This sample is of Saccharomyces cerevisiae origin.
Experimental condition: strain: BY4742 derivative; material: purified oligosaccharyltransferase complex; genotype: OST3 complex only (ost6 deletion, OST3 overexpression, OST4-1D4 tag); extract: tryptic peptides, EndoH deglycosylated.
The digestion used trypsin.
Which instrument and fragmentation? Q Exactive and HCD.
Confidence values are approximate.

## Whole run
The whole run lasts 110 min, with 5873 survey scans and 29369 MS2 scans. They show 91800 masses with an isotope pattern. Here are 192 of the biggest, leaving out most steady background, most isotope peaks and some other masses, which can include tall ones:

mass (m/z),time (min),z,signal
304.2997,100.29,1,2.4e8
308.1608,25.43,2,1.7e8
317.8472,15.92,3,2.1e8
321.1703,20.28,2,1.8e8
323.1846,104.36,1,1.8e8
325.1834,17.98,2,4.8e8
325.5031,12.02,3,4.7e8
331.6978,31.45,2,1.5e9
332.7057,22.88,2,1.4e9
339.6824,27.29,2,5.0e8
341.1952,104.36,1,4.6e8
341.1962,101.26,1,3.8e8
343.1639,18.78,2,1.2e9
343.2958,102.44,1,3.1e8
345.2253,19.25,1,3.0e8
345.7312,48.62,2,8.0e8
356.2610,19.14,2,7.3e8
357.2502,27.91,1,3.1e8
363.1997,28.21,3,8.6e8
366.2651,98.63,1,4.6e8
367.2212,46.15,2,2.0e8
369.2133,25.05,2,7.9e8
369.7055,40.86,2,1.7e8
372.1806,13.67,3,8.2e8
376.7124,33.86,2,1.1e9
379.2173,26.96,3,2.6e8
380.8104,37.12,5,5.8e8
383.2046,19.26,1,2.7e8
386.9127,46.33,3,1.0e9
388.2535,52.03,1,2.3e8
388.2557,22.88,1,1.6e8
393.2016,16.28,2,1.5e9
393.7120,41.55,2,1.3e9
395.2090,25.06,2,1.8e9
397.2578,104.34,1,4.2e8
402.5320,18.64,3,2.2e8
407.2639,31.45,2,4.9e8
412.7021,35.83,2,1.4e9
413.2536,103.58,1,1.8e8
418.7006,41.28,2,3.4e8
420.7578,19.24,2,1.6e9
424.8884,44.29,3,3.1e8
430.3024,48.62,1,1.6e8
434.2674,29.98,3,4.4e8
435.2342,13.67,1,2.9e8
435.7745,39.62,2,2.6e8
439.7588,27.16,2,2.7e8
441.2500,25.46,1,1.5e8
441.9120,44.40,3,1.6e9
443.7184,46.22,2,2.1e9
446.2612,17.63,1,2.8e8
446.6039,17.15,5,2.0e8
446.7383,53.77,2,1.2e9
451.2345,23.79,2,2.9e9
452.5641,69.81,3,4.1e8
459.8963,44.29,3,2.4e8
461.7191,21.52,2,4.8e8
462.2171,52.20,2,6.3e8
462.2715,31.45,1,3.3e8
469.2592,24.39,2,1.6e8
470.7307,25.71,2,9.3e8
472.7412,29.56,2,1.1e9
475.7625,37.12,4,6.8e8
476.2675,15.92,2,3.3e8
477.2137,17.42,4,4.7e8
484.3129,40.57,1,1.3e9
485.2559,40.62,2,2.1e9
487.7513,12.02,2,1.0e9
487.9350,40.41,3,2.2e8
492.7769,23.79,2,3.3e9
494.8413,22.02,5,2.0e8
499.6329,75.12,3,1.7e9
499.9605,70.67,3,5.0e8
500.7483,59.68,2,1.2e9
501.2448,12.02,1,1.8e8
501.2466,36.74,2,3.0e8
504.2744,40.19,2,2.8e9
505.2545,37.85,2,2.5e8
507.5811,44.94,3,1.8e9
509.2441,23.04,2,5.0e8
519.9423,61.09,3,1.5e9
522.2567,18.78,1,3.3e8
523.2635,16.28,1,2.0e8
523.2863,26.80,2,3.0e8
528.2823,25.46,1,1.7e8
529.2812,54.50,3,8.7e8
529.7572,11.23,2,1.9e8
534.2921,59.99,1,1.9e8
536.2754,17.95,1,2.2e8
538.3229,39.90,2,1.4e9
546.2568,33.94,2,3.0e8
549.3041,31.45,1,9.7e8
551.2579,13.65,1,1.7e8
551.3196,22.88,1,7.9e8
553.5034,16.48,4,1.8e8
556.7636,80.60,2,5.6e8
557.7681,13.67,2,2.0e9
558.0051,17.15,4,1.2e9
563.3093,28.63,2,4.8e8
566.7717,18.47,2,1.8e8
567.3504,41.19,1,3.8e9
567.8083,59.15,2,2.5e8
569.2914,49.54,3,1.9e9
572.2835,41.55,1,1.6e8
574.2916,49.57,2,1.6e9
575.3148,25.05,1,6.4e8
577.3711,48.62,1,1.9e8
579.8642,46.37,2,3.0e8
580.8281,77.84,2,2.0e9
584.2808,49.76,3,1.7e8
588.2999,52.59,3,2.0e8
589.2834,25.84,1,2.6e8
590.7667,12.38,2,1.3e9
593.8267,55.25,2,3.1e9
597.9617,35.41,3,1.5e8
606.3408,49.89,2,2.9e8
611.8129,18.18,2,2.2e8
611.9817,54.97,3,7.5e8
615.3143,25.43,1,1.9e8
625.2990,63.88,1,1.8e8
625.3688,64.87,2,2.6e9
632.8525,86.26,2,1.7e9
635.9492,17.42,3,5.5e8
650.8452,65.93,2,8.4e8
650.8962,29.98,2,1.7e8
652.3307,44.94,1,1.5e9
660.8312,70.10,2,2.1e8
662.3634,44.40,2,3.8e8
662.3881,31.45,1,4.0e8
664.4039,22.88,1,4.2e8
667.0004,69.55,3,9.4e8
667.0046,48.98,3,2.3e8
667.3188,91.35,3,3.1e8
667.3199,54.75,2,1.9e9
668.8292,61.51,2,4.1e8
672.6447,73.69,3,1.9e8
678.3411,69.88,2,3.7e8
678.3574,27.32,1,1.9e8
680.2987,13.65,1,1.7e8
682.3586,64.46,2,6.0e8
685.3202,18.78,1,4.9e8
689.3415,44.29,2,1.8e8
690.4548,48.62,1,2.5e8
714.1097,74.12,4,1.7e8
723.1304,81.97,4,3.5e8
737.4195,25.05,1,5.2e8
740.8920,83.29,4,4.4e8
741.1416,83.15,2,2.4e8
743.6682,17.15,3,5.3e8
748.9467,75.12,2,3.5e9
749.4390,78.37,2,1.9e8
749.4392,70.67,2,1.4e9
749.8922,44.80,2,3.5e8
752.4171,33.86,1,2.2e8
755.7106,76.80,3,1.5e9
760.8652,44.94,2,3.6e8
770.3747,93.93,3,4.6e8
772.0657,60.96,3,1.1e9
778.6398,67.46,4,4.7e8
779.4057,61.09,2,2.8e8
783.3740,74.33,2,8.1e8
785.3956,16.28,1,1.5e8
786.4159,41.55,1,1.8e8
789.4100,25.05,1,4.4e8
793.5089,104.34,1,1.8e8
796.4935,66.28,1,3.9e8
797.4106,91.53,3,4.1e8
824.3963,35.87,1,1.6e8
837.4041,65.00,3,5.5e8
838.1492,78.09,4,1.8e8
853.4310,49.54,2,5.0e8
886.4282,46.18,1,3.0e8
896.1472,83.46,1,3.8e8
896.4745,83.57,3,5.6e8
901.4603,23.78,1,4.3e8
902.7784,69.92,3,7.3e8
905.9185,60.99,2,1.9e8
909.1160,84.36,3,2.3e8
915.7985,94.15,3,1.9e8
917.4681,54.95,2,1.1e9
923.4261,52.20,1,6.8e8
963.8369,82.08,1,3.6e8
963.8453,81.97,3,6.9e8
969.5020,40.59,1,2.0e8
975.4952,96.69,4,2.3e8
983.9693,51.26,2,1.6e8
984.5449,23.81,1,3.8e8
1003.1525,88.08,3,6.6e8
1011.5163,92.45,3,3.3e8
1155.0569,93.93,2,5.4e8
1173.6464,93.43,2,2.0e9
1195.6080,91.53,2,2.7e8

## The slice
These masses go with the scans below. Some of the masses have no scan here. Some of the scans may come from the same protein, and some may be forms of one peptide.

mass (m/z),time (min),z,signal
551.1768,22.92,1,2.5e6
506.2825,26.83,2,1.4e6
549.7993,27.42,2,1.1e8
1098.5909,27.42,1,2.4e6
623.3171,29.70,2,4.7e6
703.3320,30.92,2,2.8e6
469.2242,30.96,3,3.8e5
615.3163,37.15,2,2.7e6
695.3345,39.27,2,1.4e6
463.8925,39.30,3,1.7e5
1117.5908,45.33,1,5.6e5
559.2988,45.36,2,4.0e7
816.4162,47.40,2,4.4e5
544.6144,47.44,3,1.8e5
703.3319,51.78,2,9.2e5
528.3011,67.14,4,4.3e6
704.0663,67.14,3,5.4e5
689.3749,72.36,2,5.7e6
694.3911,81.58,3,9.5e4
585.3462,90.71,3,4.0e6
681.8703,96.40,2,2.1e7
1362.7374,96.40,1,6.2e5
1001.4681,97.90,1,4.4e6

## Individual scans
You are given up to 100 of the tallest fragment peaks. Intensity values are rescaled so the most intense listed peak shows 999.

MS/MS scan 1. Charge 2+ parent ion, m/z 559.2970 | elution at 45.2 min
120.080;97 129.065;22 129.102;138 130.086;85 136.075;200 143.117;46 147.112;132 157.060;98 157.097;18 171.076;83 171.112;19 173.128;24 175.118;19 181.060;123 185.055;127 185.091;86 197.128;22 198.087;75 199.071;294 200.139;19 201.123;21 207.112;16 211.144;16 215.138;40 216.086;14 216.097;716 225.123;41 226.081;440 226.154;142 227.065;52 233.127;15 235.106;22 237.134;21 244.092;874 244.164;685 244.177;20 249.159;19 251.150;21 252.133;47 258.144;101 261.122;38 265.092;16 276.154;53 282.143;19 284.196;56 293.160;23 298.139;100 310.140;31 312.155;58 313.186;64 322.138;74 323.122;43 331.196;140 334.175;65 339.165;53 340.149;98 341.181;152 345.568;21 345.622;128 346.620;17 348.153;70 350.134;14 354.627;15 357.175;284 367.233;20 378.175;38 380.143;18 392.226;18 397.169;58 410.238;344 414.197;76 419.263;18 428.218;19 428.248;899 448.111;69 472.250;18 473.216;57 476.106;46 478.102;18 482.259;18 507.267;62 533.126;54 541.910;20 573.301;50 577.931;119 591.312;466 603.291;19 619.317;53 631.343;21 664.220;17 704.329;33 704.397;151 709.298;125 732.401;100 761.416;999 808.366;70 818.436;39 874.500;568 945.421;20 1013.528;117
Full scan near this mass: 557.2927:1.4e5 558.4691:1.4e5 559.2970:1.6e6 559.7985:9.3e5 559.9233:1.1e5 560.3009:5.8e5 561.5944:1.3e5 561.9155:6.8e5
Candidate peptides:
1. NELGIYPSPK (99%)
Interpreted peaks: 761.416 [y7+]; 428.248 [y4+]; 244.092 [b2+]; 216.097 [a2+]; 244.164 [y2+]; 874.500 [y8+]; 591.312 [y5+]; 226.081 [b2-H2O+]; 410.238 [y4-H2O+]; 357.175 [b3+]; 136.075 [imm(Y)]; 704.397 [y6+]; 226.154 [y2-H2O+]; 331.196 [y3+]; 129.102 [y1-H2O+]; 147.112 [y1+]; 340.149 [b3-NH3+]; 185.091 [internal PS]; 130.086 [y1-NH3+]; 414.197 [b4+]; 348.153 [internal YPS]; 334.175 [internal GIY]; 313.186 [y3-H2O+]; 397.169 [b4-NH3+]; 284.196 [internal LGI]; 339.165 [b3-H2O+]; 227.065 [b2-NH3+]; 573.301 [y5-H2O+]; 143.117 [internal LG-CO]; 261.122 [internal YP]; 282.143 [internal PSP]; 171.112 [internal LG]; 157.097 [internal PS-CO]; 233.127 [internal YP-CO]

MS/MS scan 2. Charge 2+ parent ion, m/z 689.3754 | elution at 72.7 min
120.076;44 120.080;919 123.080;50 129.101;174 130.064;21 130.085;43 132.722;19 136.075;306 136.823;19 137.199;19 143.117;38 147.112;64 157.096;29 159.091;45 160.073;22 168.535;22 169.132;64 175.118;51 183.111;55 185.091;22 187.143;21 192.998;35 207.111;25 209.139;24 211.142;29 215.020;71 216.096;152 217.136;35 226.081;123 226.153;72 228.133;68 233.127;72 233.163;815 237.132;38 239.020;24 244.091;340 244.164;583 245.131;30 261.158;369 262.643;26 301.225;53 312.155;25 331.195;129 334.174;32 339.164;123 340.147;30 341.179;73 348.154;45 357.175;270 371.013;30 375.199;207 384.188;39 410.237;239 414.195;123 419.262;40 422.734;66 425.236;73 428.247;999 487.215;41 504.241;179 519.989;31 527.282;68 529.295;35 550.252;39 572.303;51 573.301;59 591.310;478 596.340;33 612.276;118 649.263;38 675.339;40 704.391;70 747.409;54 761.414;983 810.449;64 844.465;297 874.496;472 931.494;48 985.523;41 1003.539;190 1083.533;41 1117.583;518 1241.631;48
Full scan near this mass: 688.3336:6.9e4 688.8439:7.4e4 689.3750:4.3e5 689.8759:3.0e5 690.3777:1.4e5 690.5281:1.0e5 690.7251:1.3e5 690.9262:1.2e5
Relative to scan 1, the neutral mass is about 260.16 Da heavier. Shared peaks include that scan's y1+, y2+, y3+, y4+, y5+, y6+, y7+ and y8+. Moved by the same mass: scan 1's b2+ to 504.241 (b4+ here).
Candidate peptides:
1. FLNELGIYPSPK (99%)
Interpreted peaks: 428.247 [y4+]; 761.414 [y7+]; 120.080 [imm(F)]; 233.163 [a2+]; 244.164 [y2+]; 1117.583 [y10+]; 591.310 [y5+]; 874.496 [y8+]; 261.158 [b2+]; 244.091 [internal NE]; 136.075 [imm(Y)]; 357.175 [internal LNE]; 410.237 [y4-H2O+]; 375.199 [b3+]; 1003.539 [y9+]; 504.241 [b4+]; 129.101 [y1-H2O+]; 216.096 [internal NE-CO]; 331.195 [y3+]; 226.081 [internal NE-H2O]; 414.195 [internal NELG]; 339.164 [internal LNE-H2O]; 226.153 [y2-H2O+]; 704.391 [y6+]; 228.133 [internal LN]; 147.112 [y1+]; 573.301 [y5-H2O+]; 348.154 [internal YPS]; 130.085 [y1-NH3+]; 985.523 [y9-H2O+]; 487.215 [b4-NH3+]; 334.174 [internal GIY]; 157.096 [internal PS-CO]; 185.091 [internal PS]

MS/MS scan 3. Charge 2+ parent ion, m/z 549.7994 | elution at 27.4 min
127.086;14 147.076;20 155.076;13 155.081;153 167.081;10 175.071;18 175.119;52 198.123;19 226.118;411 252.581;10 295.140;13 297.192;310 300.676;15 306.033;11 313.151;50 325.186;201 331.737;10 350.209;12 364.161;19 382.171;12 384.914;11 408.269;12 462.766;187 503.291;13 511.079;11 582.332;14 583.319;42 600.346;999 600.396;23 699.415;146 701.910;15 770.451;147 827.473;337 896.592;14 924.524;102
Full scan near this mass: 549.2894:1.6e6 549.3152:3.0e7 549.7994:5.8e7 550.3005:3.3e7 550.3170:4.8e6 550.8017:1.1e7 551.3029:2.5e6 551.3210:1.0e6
Candidate peptides:
1. SSPGAVPNTIR (99%)
Interpreted peaks: 600.346 [y5+]; 226.118 [internal PGA]; 827.473 [y8+]; 325.186 [internal PGAV]; 462.766 [y9++]; 155.081 [internal PG]; 770.451 [y7+]; 699.415 [y6+]; 924.524 [y9+]; 175.119 [y1+]; 313.151 [internal PNT]; 583.319 [y5-NH3+]; 147.076 [a2+]; 175.071 [b2+]; 300.676 [y5++]; 127.086 [internal PG-CO]; 582.332 [y5-H2O+]; 295.140 [internal PNT-H2O]; 503.291 [y4+]; 382.171 [b5-H2O+]; 350.209 [y6++]

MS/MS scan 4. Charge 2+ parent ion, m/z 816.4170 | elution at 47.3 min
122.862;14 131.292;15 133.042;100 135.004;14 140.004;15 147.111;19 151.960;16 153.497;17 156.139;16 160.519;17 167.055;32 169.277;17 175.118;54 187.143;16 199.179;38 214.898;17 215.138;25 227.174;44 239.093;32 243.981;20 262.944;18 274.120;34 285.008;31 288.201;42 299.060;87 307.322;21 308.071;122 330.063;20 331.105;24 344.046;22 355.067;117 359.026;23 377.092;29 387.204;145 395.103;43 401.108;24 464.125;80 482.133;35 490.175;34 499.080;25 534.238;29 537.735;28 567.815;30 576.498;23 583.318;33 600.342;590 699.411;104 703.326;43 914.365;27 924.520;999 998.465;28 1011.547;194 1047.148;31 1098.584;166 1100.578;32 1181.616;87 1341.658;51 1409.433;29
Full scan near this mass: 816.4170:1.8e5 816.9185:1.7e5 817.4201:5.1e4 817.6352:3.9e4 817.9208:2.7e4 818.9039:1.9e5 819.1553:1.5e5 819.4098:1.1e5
Compared with scan 3, the neutral mass is about 533.24 Da heavier. The peaks in common include scan 3's y1+, y5+, y6+ and y9+.
Candidate peptides:
1. ILC(+57.02)M(+15.99)SSPGAVPNTIR (99%)
Interpreted peaks: 924.520 [y9+]; 600.342 [y5+]; 1011.547 [y10+]; 1098.584 [y11+]; 387.204 [b3+]; 308.071 [internal C(+57.02)M(+15.99)]; 699.411 [y6+]; 133.042 [imm(C(cam))]; 1181.616 [y12-CH4SO+]; 175.118 [y1+]; 227.174 [b2+]; 703.326 [y13++]; 395.103 [internal C(+57.02)M(+15.99)S]; 288.201 [y2+]; 199.179 [a2+]; 482.133 [internal C(+57.02)M(+15.99)SS]; 274.120 [internal LC(+57.02)]; 583.318 [y5-NH3+]; 377.092 [internal C(+57.02)M(+15.99)S-H2O]; 534.238 [b4+]; 215.138 [internal TI]; 187.143 [internal TI-CO]

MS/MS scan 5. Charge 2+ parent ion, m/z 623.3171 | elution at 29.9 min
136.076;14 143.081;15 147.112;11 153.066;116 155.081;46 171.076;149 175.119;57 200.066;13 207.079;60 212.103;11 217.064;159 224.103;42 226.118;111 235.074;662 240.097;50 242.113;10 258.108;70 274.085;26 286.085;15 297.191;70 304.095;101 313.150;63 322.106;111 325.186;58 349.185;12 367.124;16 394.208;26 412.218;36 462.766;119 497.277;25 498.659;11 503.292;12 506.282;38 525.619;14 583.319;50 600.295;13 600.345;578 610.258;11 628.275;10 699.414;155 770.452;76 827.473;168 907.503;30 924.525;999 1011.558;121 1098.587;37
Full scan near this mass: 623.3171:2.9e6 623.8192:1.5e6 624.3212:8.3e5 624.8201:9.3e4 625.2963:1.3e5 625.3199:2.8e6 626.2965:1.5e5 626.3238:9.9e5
Against scan 4, this peptide measures about 386.20 Da lighter. Shared peaks include that scan's y1+, y5+, y6+, y9+, y10+ and y11+.
Candidate peptides:
1. M(+15.99)SSPGAVPNTIR (99%)
Interpreted peaks: 924.525 [y9+]; 235.074 [b2+]; 600.345 [y5+]; 827.473 [y8+]; 217.064 [b2-H2O+]; 699.414 [y6+]; 171.076 [b2-CH4SO+]; 1011.558 [y10+]; 462.766 [y9++]; 226.118 [internal PGA]; 322.106 [b3+]; 304.095 [b3-H2O+]; 770.452 [y7+]; 258.108 [b3-CH4SO+]; 313.150 [internal PNT]; 207.079 [a2+]; 325.186 [internal PGAV]; 175.119 [y1+]; 583.319 [y5-NH3+]; 155.081 [internal PG]; 224.103 [internal SPG-H2O]; 506.282 [y10++]; 1098.587 [y11+]; 412.218 [internal VPNT]; 907.503 [y9-NH3+]; 497.277 [y10-H2O++]; 503.292 [y4+]; 212.103 [internal PN]; 628.275 [b7-H2O+]; 242.113 [internal SPG]

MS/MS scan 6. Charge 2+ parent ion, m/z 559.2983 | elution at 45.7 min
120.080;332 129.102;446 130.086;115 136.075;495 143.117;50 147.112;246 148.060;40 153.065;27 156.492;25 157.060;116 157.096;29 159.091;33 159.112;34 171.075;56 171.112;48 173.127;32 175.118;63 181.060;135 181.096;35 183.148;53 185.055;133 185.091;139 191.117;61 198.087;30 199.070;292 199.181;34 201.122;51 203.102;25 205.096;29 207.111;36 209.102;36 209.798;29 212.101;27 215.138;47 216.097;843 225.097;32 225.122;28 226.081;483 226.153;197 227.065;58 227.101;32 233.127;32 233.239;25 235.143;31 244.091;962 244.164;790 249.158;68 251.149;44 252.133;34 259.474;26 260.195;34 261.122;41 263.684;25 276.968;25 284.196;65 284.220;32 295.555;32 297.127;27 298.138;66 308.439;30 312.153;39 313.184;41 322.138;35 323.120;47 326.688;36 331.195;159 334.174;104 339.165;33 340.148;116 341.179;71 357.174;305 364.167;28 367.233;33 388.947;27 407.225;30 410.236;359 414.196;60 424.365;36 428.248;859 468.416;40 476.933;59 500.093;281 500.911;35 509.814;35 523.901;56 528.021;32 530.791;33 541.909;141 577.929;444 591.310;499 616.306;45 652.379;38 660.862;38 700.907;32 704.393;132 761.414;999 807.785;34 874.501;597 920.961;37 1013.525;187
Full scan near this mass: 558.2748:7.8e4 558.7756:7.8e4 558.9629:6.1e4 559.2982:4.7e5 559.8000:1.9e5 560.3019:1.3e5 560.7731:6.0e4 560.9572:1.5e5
Same precursor as scan 1. The peaks in common include scan 1's y1+, y2+, y3+, y4+, y5+, y6+, y7+ and y8+.
Candidate peptides:
1. NELGIYPSPK (99%)
Interpreted peaks: 761.414 [y7+]; 244.091 [b2+]; 428.248 [y4+]; 216.097 [a2+]; 244.164 [y2+]; 874.501 [y8+]; 591.310 [y5+]; 136.075 [imm(Y)]; 226.081 [b2-H2O+]; 129.102 [y1-H2O+]; 410.236 [y4-H2O+]; 357.174 [b3+]; 147.112 [y1+]; 226.153 [y2-H2O+]; 331.195 [y3+]; 185.091 [internal PS]; 704.393 [y6+]; 340.148 [b3-NH3+]; 130.086 [y1-NH3+]; 334.174 [internal GIY]; 284.196 [internal LGI]; 414.196 [b4+]; 227.065 [b2-NH3+]; 143.117 [internal LG-CO]; 171.112 [internal LG]; 261.122 [internal YP]; 313.184 [y3-H2O+]; 339.165 [b3-H2O+]; 233.127 [internal YP-CO]; 157.096 [internal PS-CO]

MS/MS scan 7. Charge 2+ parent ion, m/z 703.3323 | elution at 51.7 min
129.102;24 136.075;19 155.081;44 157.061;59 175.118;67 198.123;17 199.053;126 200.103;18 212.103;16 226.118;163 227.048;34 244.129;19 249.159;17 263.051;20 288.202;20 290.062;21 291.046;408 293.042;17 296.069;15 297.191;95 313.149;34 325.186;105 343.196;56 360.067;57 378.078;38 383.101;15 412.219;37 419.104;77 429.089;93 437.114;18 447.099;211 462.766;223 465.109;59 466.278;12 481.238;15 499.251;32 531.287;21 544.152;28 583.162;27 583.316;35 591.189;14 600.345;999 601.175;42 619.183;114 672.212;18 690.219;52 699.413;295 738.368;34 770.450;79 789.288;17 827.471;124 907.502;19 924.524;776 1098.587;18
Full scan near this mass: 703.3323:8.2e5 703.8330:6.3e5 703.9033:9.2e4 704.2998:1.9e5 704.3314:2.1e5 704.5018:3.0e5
Against scan 5, the neutral mass is about 160.03 Da heavier. The peaks in common include that scan's y1+, y5+, y6+, y7+, y8+, y9+, y9++ and y11+.
Candidate peptides:
1. C(+57.02)M(+15.99)SSPGAVPNTIR (99%)
Interpreted peaks: 600.345 [y5+]; 924.524 [y9+]; 699.413 [y6+]; 462.766 [y9++]; 226.118 [internal PGA]; 827.471 [y8+]; 325.186 [internal PGAV]; 770.450 [y7+]; 175.118 [y1+]; 155.081 [internal PG]; 412.219 [internal VPNT]; 583.316 [y5-NH3+]; 313.149 [internal PNT]; 290.062 [b2-H2O+]; 288.202 [y2+]; 907.502 [y9-NH3+]; 1098.587 [y11+]; 212.103 [internal PN]

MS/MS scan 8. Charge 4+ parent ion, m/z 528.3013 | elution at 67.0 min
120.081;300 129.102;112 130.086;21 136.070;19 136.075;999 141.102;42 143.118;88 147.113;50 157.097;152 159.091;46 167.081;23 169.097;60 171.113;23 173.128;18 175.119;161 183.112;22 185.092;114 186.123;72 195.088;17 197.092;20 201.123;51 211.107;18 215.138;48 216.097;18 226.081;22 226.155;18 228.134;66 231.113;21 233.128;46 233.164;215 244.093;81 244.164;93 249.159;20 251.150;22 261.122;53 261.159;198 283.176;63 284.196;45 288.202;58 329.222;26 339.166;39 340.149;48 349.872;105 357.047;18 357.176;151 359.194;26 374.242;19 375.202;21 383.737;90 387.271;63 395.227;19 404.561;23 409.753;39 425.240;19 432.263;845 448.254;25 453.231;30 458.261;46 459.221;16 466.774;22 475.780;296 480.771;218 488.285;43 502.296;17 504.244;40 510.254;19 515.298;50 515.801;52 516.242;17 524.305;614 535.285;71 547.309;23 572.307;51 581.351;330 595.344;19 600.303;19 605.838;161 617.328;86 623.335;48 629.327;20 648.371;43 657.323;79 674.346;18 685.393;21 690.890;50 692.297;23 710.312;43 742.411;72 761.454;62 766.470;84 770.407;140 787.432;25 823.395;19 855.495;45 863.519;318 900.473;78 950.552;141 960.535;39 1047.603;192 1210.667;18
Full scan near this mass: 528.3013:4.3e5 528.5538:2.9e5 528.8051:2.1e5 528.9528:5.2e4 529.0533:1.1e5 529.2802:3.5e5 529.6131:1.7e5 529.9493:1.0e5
Candidate peptides:
1. LFLNELGIYPSPK(+57.02)GHVIR (65%)
2. LFLNELGIYPSPKGH(+57.02)VIR (10%)
These differ only in where the modification sits.
Interpreted peaks, assuming the first: 136.075 [imm(Y)]; 432.263 [y7++]; 524.305 [y9++]; 581.351 [y5+]; 863.519 [y7+]; 120.081 [imm(F)]; 475.780 [y8++]; 233.164 [a2+]; 261.159 [b2+]; 1047.603 [y9+]; 605.838 [y10++]; 175.119 [y1+]; 157.097 [internal PS-CO]; 357.176 [internal LNE]; 950.552 [y8+]; 770.407 [b7-NH3+]; 185.092 [internal PS]; 349.872 [y9+++]; 383.737 [y6++]; 143.118 [internal LG-CO]; 617.328 [b5+]; 766.470 [y6+]; 244.093 [internal NE]; 228.134 [internal LN]; 283.176 [internal PK(+57.02)]; 387.271 [y3+]; 288.202 [y2+]; 261.122 [internal YP]; 515.801 [y9-H2O++ 13C]; 690.890 [y12++]; 515.298 [y9-H2O++]; 233.128 [internal YP-CO]; 284.196 [internal LGI]; 488.285 [b4+]; 504.244 [internal FLNE]; 339.166 [internal LNE-H2O]; 787.432 [b7+]; 171.113 [internal LG]; 167.081 [internal PS-H2O]; 466.774 [y8-H2O++]; 226.081 [internal NE-H2O]; 375.202 [internal FLN]; 374.242 [b3+]; 600.303 [b5-NH3+]; 1210.667 [y10+]; 216.097 [internal NE-CO]; 195.088 [internal GH]

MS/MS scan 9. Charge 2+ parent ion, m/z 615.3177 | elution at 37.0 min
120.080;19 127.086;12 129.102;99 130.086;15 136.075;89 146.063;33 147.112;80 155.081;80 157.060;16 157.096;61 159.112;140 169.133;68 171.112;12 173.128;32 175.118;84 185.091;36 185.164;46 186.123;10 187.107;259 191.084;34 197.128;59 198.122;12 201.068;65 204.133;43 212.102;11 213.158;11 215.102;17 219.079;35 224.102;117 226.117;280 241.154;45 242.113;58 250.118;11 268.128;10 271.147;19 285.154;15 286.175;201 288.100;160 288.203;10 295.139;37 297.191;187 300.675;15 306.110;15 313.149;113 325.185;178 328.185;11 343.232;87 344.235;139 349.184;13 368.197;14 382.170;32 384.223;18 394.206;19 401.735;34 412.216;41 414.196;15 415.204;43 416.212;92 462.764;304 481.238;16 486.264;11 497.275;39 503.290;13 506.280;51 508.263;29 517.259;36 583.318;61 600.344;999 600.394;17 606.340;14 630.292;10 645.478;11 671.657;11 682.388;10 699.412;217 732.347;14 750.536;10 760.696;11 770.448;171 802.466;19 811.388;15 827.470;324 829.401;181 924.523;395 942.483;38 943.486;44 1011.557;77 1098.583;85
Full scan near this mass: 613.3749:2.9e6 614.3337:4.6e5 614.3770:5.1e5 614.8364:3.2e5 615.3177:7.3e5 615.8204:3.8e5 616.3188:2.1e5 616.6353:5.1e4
Against scan 5, this peptide measures about 16.00 Da lighter. Recurring here: scan 5's y6+, y7+, y8+, y9+, y9++, y10+, y10++ and y11+. Moved by the same mass: that scan's b2+ to 219.079, b3+ to 306.110.
Candidate peptides:
1. MSSPGAVPNTIR (99%)
Interpreted peaks: 600.344 [y5+]; 924.523 [y9+]; 827.470 [y8+]; 462.764 [y9++]; 226.117 [internal PGA]; 699.412 [y6+]; 325.185 [internal PGAV]; 770.448 [y7+]; 288.100 [b3-H2O+]; 224.102 [internal SPG-H2O]; 313.149 [internal PNT]; 1098.583 [y11+]; 175.118 [y1+]; 155.081 [internal PG]; 1011.557 [y10+]; 169.133 [internal VP-CO]; 201.068 [b2-H2O+]; 157.096 [internal SP-CO]; 583.318 [y5-NH3+]; 197.128 [internal VP]; 242.113 [internal SPG]; 506.280 [y10++]; 412.216 [internal VPNT]; 497.275 [y10-H2O++]; 295.139 [internal PNT-H2O]; 185.091 [internal SP]; 219.079 [b2+]; 191.084 [a2+]; 306.110 [b3+]; 503.290 [y4+]; 127.086 [internal PG-CO]; 171.112 [internal AV]; 486.264 [y4-NH3+]; 212.102 [internal PN]; 630.292 [b7+]; 288.203 [y2+]; 682.388 [y6-NH3+]

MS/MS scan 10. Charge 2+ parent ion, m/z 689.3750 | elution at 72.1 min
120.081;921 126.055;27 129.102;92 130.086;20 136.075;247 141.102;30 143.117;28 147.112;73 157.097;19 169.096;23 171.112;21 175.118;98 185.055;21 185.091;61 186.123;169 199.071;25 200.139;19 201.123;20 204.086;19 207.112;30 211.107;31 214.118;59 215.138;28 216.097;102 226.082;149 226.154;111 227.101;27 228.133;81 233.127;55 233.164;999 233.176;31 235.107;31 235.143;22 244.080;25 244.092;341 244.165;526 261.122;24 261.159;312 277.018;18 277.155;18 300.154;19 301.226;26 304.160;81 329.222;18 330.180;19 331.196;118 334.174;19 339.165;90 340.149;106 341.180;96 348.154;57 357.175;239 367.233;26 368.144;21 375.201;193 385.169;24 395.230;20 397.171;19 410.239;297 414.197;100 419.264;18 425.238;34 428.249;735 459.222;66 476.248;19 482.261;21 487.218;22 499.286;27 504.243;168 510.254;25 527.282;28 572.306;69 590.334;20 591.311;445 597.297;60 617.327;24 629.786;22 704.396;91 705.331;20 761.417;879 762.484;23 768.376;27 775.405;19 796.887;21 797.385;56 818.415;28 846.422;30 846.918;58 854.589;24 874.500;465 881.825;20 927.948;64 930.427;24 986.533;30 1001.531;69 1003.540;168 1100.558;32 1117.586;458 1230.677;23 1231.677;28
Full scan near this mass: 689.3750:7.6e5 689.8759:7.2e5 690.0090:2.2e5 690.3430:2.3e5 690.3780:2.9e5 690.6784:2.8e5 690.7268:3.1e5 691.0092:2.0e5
Same precursor as scan 2. The peaks in common include scan 2's y3+, y4+, y5+, y6+, y7+, y8+, y9+ and y10+.
Candidate peptides:
1. FLNELGIYPSPK (99%)
Interpreted peaks: 233.164 [a2+]; 120.081 [imm(F)]; 761.417 [y7+]; 428.249 [y4+]; 244.165 [y2+]; 874.500 [y8+]; 1117.586 [y10+]; 591.311 [y5+]; 244.092 [internal NE]; 261.159 [b2+]; 410.239 [y4-H2O+]; 136.075 [imm(Y)]; 357.175 [internal LNE]; 375.201 [b3+]; 504.243 [b4+]; 1003.540 [y9+]; 226.082 [internal NE-H2O]; 331.196 [y3+]; 226.154 [y2-H2O+]; 216.097 [internal NE-CO]; 414.197 [internal NELG]; 129.102 [y1-H2O+]; 704.396 [y6+]; 339.165 [internal LNE-H2O]; 228.133 [internal LN]; 147.112 [y1+]; 185.091 [internal PS]; 348.154 [internal YPS]; 233.127 [internal YP-CO]; 1100.558 [y10-NH3+]; 143.117 [internal LG-CO]; 1231.677 [y11+ 13C]; 617.327 [b5+]; 261.122 [internal YP]; 1230.677 [y11+]; 487.218 [b4-NH3+]; 171.112 [internal LG]; 130.086 [y1-NH3+]; 200.139 [internal LN-CO]; 476.248 [a4+]; 300.154 [internal ELG]; 157.097 [internal PS-CO]; 334.174 [internal GIY]; 277.155 [internal IY]

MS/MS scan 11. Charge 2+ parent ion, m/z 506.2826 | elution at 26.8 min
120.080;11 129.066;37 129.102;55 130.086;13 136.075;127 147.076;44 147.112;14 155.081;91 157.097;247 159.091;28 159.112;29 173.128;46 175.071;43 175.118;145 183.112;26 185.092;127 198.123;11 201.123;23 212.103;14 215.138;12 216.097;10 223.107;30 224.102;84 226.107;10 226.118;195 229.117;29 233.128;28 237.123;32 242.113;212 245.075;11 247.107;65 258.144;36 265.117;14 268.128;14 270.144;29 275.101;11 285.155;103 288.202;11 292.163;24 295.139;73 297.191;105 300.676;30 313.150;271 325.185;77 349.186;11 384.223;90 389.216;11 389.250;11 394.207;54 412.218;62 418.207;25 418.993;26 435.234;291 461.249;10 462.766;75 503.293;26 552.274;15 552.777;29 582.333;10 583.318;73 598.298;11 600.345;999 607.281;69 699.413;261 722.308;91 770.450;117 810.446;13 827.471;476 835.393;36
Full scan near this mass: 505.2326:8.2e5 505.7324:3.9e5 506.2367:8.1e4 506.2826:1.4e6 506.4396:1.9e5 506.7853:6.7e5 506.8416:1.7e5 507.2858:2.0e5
Compared with scan 3, the neutral mass is about 87.03 Da lighter. Recurring here: that scan's y1+, y4+, y5+, y5++, y6+, y7+, y8+ and y9++.
Candidate peptides:
1. SPGAVPNTIR (99%)
Interpreted peaks: 600.345 [y5+]; 827.471 [y8+]; 313.150 [b4+]; 699.413 [y6+]; 157.097 [a2+]; 242.113 [b3+]; 226.118 [internal PGA]; 175.118 [y1+]; 185.092 [b2+]; 770.450 [y7+]; 285.155 [a4+]; 155.081 [internal PG]; 384.223 [a5+]; 224.102 [b3-H2O+]; 325.185 [internal PGAV]; 462.766 [y9++]; 295.139 [b4-H2O+]; 583.318 [y5-NH3+]; 412.218 [b5+]; 394.207 [b5-H2O+]; 129.066 [internal GA]; 300.676 [y5++]; 503.293 [y4+]; 292.163 [y5-NH3++]; 212.103 [internal PN]; 810.446 [y8-NH3+]; 215.138 [internal TI]; 389.250 [y3+]; 288.202 [y2+]; 216.097 [internal NT]; 582.333 [y5-H2O+]

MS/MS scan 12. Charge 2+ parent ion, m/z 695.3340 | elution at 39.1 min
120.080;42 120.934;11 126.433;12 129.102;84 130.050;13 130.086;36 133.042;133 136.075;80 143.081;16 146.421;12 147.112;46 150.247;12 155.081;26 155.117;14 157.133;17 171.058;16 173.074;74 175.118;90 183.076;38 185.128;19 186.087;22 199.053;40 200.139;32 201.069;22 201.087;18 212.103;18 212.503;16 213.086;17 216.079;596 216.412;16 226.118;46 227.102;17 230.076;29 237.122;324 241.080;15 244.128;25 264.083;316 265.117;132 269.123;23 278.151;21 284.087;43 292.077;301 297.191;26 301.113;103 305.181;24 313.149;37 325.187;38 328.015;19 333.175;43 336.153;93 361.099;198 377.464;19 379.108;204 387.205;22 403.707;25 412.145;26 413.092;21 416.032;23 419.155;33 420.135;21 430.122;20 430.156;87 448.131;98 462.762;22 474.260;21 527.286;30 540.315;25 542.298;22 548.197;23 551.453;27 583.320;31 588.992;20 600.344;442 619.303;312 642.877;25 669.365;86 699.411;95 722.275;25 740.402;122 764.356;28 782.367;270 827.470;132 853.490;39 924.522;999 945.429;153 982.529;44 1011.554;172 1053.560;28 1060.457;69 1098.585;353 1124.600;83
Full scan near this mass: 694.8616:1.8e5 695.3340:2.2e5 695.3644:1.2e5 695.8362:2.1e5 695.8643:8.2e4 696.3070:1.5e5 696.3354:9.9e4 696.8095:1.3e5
Relative to scan 7, the neutral mass is about 16.00 Da lighter. The peaks in common include scan 7's y1+, y5+, y6+, y8+, y9+, y9++ and y11+.
Candidate peptides:
1. C(+57.02)MSSPGAVPNTIR (99%)
Interpreted peaks: 924.522 [y9+]; 600.344 [y5+]; 1098.585 [y11+]; 264.083 [a2+]; 292.077 [b2+]; 379.108 [b3+]; 361.099 [b3-H2O+]; 1011.554 [y10+]; 133.042 [a1+]; 827.470 [y8+]; 448.131 [b4-H2O+]; 699.411 [y6+]; 175.118 [y1+]; 226.118 [internal PGA]; 325.187 [internal PGAV]; 313.149 [internal PNT]; 583.320 [y5-NH3+]; 155.081 [internal PG]; 462.762 [y9++]; 212.103 [internal PN]

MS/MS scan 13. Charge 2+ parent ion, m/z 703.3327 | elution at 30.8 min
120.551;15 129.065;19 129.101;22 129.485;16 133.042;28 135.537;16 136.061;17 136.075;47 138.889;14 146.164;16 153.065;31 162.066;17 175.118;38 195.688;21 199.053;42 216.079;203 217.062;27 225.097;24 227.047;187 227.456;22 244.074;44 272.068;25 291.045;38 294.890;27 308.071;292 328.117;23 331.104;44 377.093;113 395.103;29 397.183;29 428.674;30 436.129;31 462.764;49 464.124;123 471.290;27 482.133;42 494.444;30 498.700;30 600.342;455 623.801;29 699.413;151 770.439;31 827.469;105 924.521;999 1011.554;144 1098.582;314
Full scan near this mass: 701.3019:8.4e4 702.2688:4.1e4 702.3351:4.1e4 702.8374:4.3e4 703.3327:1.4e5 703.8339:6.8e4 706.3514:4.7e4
The same precursor as scan 7, but 21 min earlier. Shared peaks include scan 7's y1+, y5+, y6+, y8+, y9+, y9++ and y11+.
Candidate peptides:
1. C(+57.02)M(+15.99)SSPGAVPNTIR (99%)
Interpreted peaks: 924.521 [y9+]; 600.342 [y5+]; 1098.582 [y11+]; 308.071 [b2+]; 699.413 [y6+]; 1011.554 [y10+]; 464.124 [b4-H2O+]; 377.093 [b3-H2O+]; 827.469 [y8+]; 462.764 [y9++]; 244.074 [b2-CH4SO+]; 331.104 [b3-CH4SO+]; 482.133 [b4+]; 175.118 [y1+]; 395.103 [b3+]; 133.042 [a1+]; 129.065 [internal GA]

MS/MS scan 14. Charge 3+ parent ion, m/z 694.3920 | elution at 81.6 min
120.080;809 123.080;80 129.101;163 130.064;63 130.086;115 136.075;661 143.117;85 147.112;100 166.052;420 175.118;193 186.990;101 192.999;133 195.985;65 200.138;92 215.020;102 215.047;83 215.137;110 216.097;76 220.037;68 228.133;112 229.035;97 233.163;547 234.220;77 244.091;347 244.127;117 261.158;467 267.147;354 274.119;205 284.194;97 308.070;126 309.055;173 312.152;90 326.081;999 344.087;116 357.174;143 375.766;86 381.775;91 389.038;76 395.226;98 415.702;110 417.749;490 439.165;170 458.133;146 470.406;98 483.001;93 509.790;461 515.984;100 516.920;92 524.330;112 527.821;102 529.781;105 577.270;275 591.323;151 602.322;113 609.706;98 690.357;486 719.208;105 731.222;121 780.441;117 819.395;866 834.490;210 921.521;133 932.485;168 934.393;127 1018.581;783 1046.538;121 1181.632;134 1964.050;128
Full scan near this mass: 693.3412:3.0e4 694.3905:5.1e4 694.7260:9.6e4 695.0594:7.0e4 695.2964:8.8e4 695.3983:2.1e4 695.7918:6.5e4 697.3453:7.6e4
Candidate peptides:
1. LFLNELGIYPSPK(+27.99)GHVIR (40%)
Interpreted peaks: 120.080 [imm(F)]; 1018.581 [y9+]; 136.075 [imm(Y)]; 233.163 [a2+]; 417.749 [y7++]; 261.158 [b2+]; 509.790 [y9++]; 834.490 [y7+]; 175.118 [y1+]; 591.323 [y10++]; 357.174 [internal LNE]; 1181.632 [y10+]; 921.521 [y8+]; 524.330 [y4+]; 284.194 [internal LGI]

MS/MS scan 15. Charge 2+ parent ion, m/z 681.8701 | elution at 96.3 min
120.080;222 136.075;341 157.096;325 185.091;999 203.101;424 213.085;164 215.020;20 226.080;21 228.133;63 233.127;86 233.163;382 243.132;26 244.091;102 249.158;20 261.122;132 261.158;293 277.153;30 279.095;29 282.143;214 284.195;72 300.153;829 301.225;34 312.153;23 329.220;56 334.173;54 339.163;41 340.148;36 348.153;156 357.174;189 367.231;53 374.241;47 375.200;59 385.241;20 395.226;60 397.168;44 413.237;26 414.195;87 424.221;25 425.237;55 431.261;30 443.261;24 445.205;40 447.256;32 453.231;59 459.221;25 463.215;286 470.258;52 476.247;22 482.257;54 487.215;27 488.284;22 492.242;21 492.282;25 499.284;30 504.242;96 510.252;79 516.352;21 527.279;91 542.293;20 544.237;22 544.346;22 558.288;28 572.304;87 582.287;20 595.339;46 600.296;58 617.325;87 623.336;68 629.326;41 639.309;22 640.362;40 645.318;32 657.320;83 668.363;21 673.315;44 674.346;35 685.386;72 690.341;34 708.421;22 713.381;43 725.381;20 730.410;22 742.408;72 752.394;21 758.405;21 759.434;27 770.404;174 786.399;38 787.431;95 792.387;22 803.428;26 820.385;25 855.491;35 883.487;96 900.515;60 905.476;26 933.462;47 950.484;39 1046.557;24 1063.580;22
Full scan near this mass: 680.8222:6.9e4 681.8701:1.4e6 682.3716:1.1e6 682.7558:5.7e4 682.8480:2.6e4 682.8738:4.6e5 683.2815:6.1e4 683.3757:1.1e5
Candidate peptides:
1. LFLNELGIYPSP (99%)
Interpreted peaks: 185.091 [y2-H2O+]; 300.153 [y3+]; 203.101 [y2+]; 233.163 [a2+]; 136.075 [imm(Y)]; 261.158 [b2+]; 463.215 [y4+]; 120.080 [imm(F)]; 282.143 [y3-H2O+]; 357.174 [internal LNE]; 770.404 [b7-NH3+]; 348.153 [internal YPS]; 261.122 [internal YP]; 244.091 [internal NE]; 504.242 [internal FLNE]; 883.487 [b8-NH3+]; 787.431 [b7+]; 617.325 [b5+]; 414.195 [internal NELG]; 233.127 [internal YP-CO]; 284.195 [internal LGI]; 228.133 [internal LN]; 900.515 [b8+]; 375.200 [internal FLN]; 600.296 [b5-NH3+]; 334.173 [internal GIY]; 470.258 [internal LNEL]; 374.241 [b3+]; 713.381 [b6-NH3+]; 339.163 [internal LNE-H2O]; 445.205 [y4-H2O+]; 447.256 [internal LGIY]; 277.153 [internal IY]; 558.288 [y5-H2O+]; 759.434 [a7+]; 243.132 [internal EL]; 413.237 [internal ELGI]; 1046.557 [b9-NH3+]; 730.410 [b6+]; 488.284 [b4+]; 1063.580 [b9+]; 226.080 [internal NE-H2O]; 249.158 [internal IY-CO]

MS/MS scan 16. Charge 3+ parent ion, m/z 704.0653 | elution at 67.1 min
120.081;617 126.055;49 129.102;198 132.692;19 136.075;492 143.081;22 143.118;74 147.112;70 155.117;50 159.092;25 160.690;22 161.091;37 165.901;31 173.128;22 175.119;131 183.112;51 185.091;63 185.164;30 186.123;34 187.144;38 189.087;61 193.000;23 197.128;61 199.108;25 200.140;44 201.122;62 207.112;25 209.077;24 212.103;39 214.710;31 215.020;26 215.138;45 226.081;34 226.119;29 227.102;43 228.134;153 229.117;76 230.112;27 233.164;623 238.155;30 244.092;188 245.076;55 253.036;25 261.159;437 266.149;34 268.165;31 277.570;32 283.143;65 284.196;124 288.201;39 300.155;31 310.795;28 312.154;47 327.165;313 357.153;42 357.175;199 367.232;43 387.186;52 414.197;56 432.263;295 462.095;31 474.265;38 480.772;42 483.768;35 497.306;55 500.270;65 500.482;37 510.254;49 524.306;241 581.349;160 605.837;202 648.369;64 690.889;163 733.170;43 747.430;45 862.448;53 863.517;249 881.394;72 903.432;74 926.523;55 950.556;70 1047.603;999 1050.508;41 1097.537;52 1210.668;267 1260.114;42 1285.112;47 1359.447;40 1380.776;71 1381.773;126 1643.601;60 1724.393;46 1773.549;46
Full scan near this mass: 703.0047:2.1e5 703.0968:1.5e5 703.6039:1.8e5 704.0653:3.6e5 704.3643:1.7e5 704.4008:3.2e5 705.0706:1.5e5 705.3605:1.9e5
Against scan 15, this peptide measures about 747.45 Da heavier. Shared peaks include scan 15's b2+. Shifted by that mass: scan 15's y2+ to 950.556 (y8+ here), y3+ to 1047.603 (y9+ here), y4+ to 1210.668 (y10+ here).
Candidate peptides:
1. LFLNELGIYPSPK(+57.02)GHVIR (60%)
2. LFLNELGIYPSPKGH(+57.02)VIR (15%)
These differ only in where the modification sits.
Interpreted peaks, assuming the first: 1047.603 [y9+]; 233.164 [a2+]; 120.081 [imm(F)]; 136.075 [imm(Y)]; 261.159 [b2+]; 432.263 [y7++]; 1210.668 [y10+]; 863.517 [y7+]; 524.306 [y9++]; 605.837 [y10++]; 357.175 [internal LNE]; 244.092 [internal NE]; 690.889 [y12++]; 581.349 [y5+]; 228.134 [internal LN]; 175.119 [y1+]; 284.196 [internal LGI]; 1380.776 [y12+]; 950.556 [y8+]; 185.091 [internal PS]; 414.197 [internal NELG]; 747.430 [y13++]; 200.140 [internal LN-CO]; 288.201 [y2+]; 226.081 [internal NE-H2O]; 300.155 [internal ELG]

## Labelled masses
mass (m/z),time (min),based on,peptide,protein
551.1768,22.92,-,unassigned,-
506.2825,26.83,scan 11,SPGAVPNTIR,WBP1
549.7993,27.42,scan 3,SSPGAVPNTIR,WBP1
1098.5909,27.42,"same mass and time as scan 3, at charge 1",SSPGAVPNTIR,WBP1
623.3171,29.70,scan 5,M(+15.99)SSPGAVPNTIR,WBP1
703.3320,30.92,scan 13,C(+57.02)M(+15.99)SSPGAVPNTIR,WBP1
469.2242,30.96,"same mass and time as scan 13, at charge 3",C(+57.02)M(+15.99)SSPGAVPNTIR,WBP1
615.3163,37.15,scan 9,MSSPGAVPNTIR,WBP1
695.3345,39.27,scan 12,C(+57.02)MSSPGAVPNTIR,WBP1
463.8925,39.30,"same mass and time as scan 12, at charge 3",C(+57.02)MSSPGAVPNTIR,WBP1
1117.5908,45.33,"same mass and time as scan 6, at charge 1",NELGIYPSPK,WBP1
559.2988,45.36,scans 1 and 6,NELGIYPSPK,WBP1
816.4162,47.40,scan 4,ILC(+57.02)M(+15.99)SSPGAVPNTIR,WBP1
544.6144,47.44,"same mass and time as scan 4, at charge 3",ILC(+57.02)M(+15.99)SSPGAVPNTIR,WBP1
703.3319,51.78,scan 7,C(+57.02)M(+15.99)SSPGAVPNTIR,WBP1
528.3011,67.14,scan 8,LFLNELGIYPSPK(+57.02)GHVIR (uncertain),"WBP1, if the peptide is right"
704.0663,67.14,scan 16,LFLNELGIYPSPK(+57.02)GHVIR (uncertain),"WBP1, if the peptide is right"
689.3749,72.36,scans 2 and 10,FLNELGIYPSPK,WBP1
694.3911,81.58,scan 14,LFLNELGIYPSPK(+27.99)GHVIR (only a guess),"WBP1, if the peptide is right"
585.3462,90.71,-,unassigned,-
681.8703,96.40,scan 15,LFLNELGIYPSP,WBP1
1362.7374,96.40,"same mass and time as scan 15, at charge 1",LFLNELGIYPSP,WBP1
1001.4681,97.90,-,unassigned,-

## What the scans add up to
- Scans 1, 2, 3, 4, 5, 6, 7, 9, 10, 11, 12, 13 and 15: 8 peptides of Dolichyl-diphosphooligosaccharide--protein glycosyltransferase subunit WBP1 (WBP1, P33767). These scans cover residues 109-136 of its 430 residues. Scans 8, 14 and 16 may belong here too.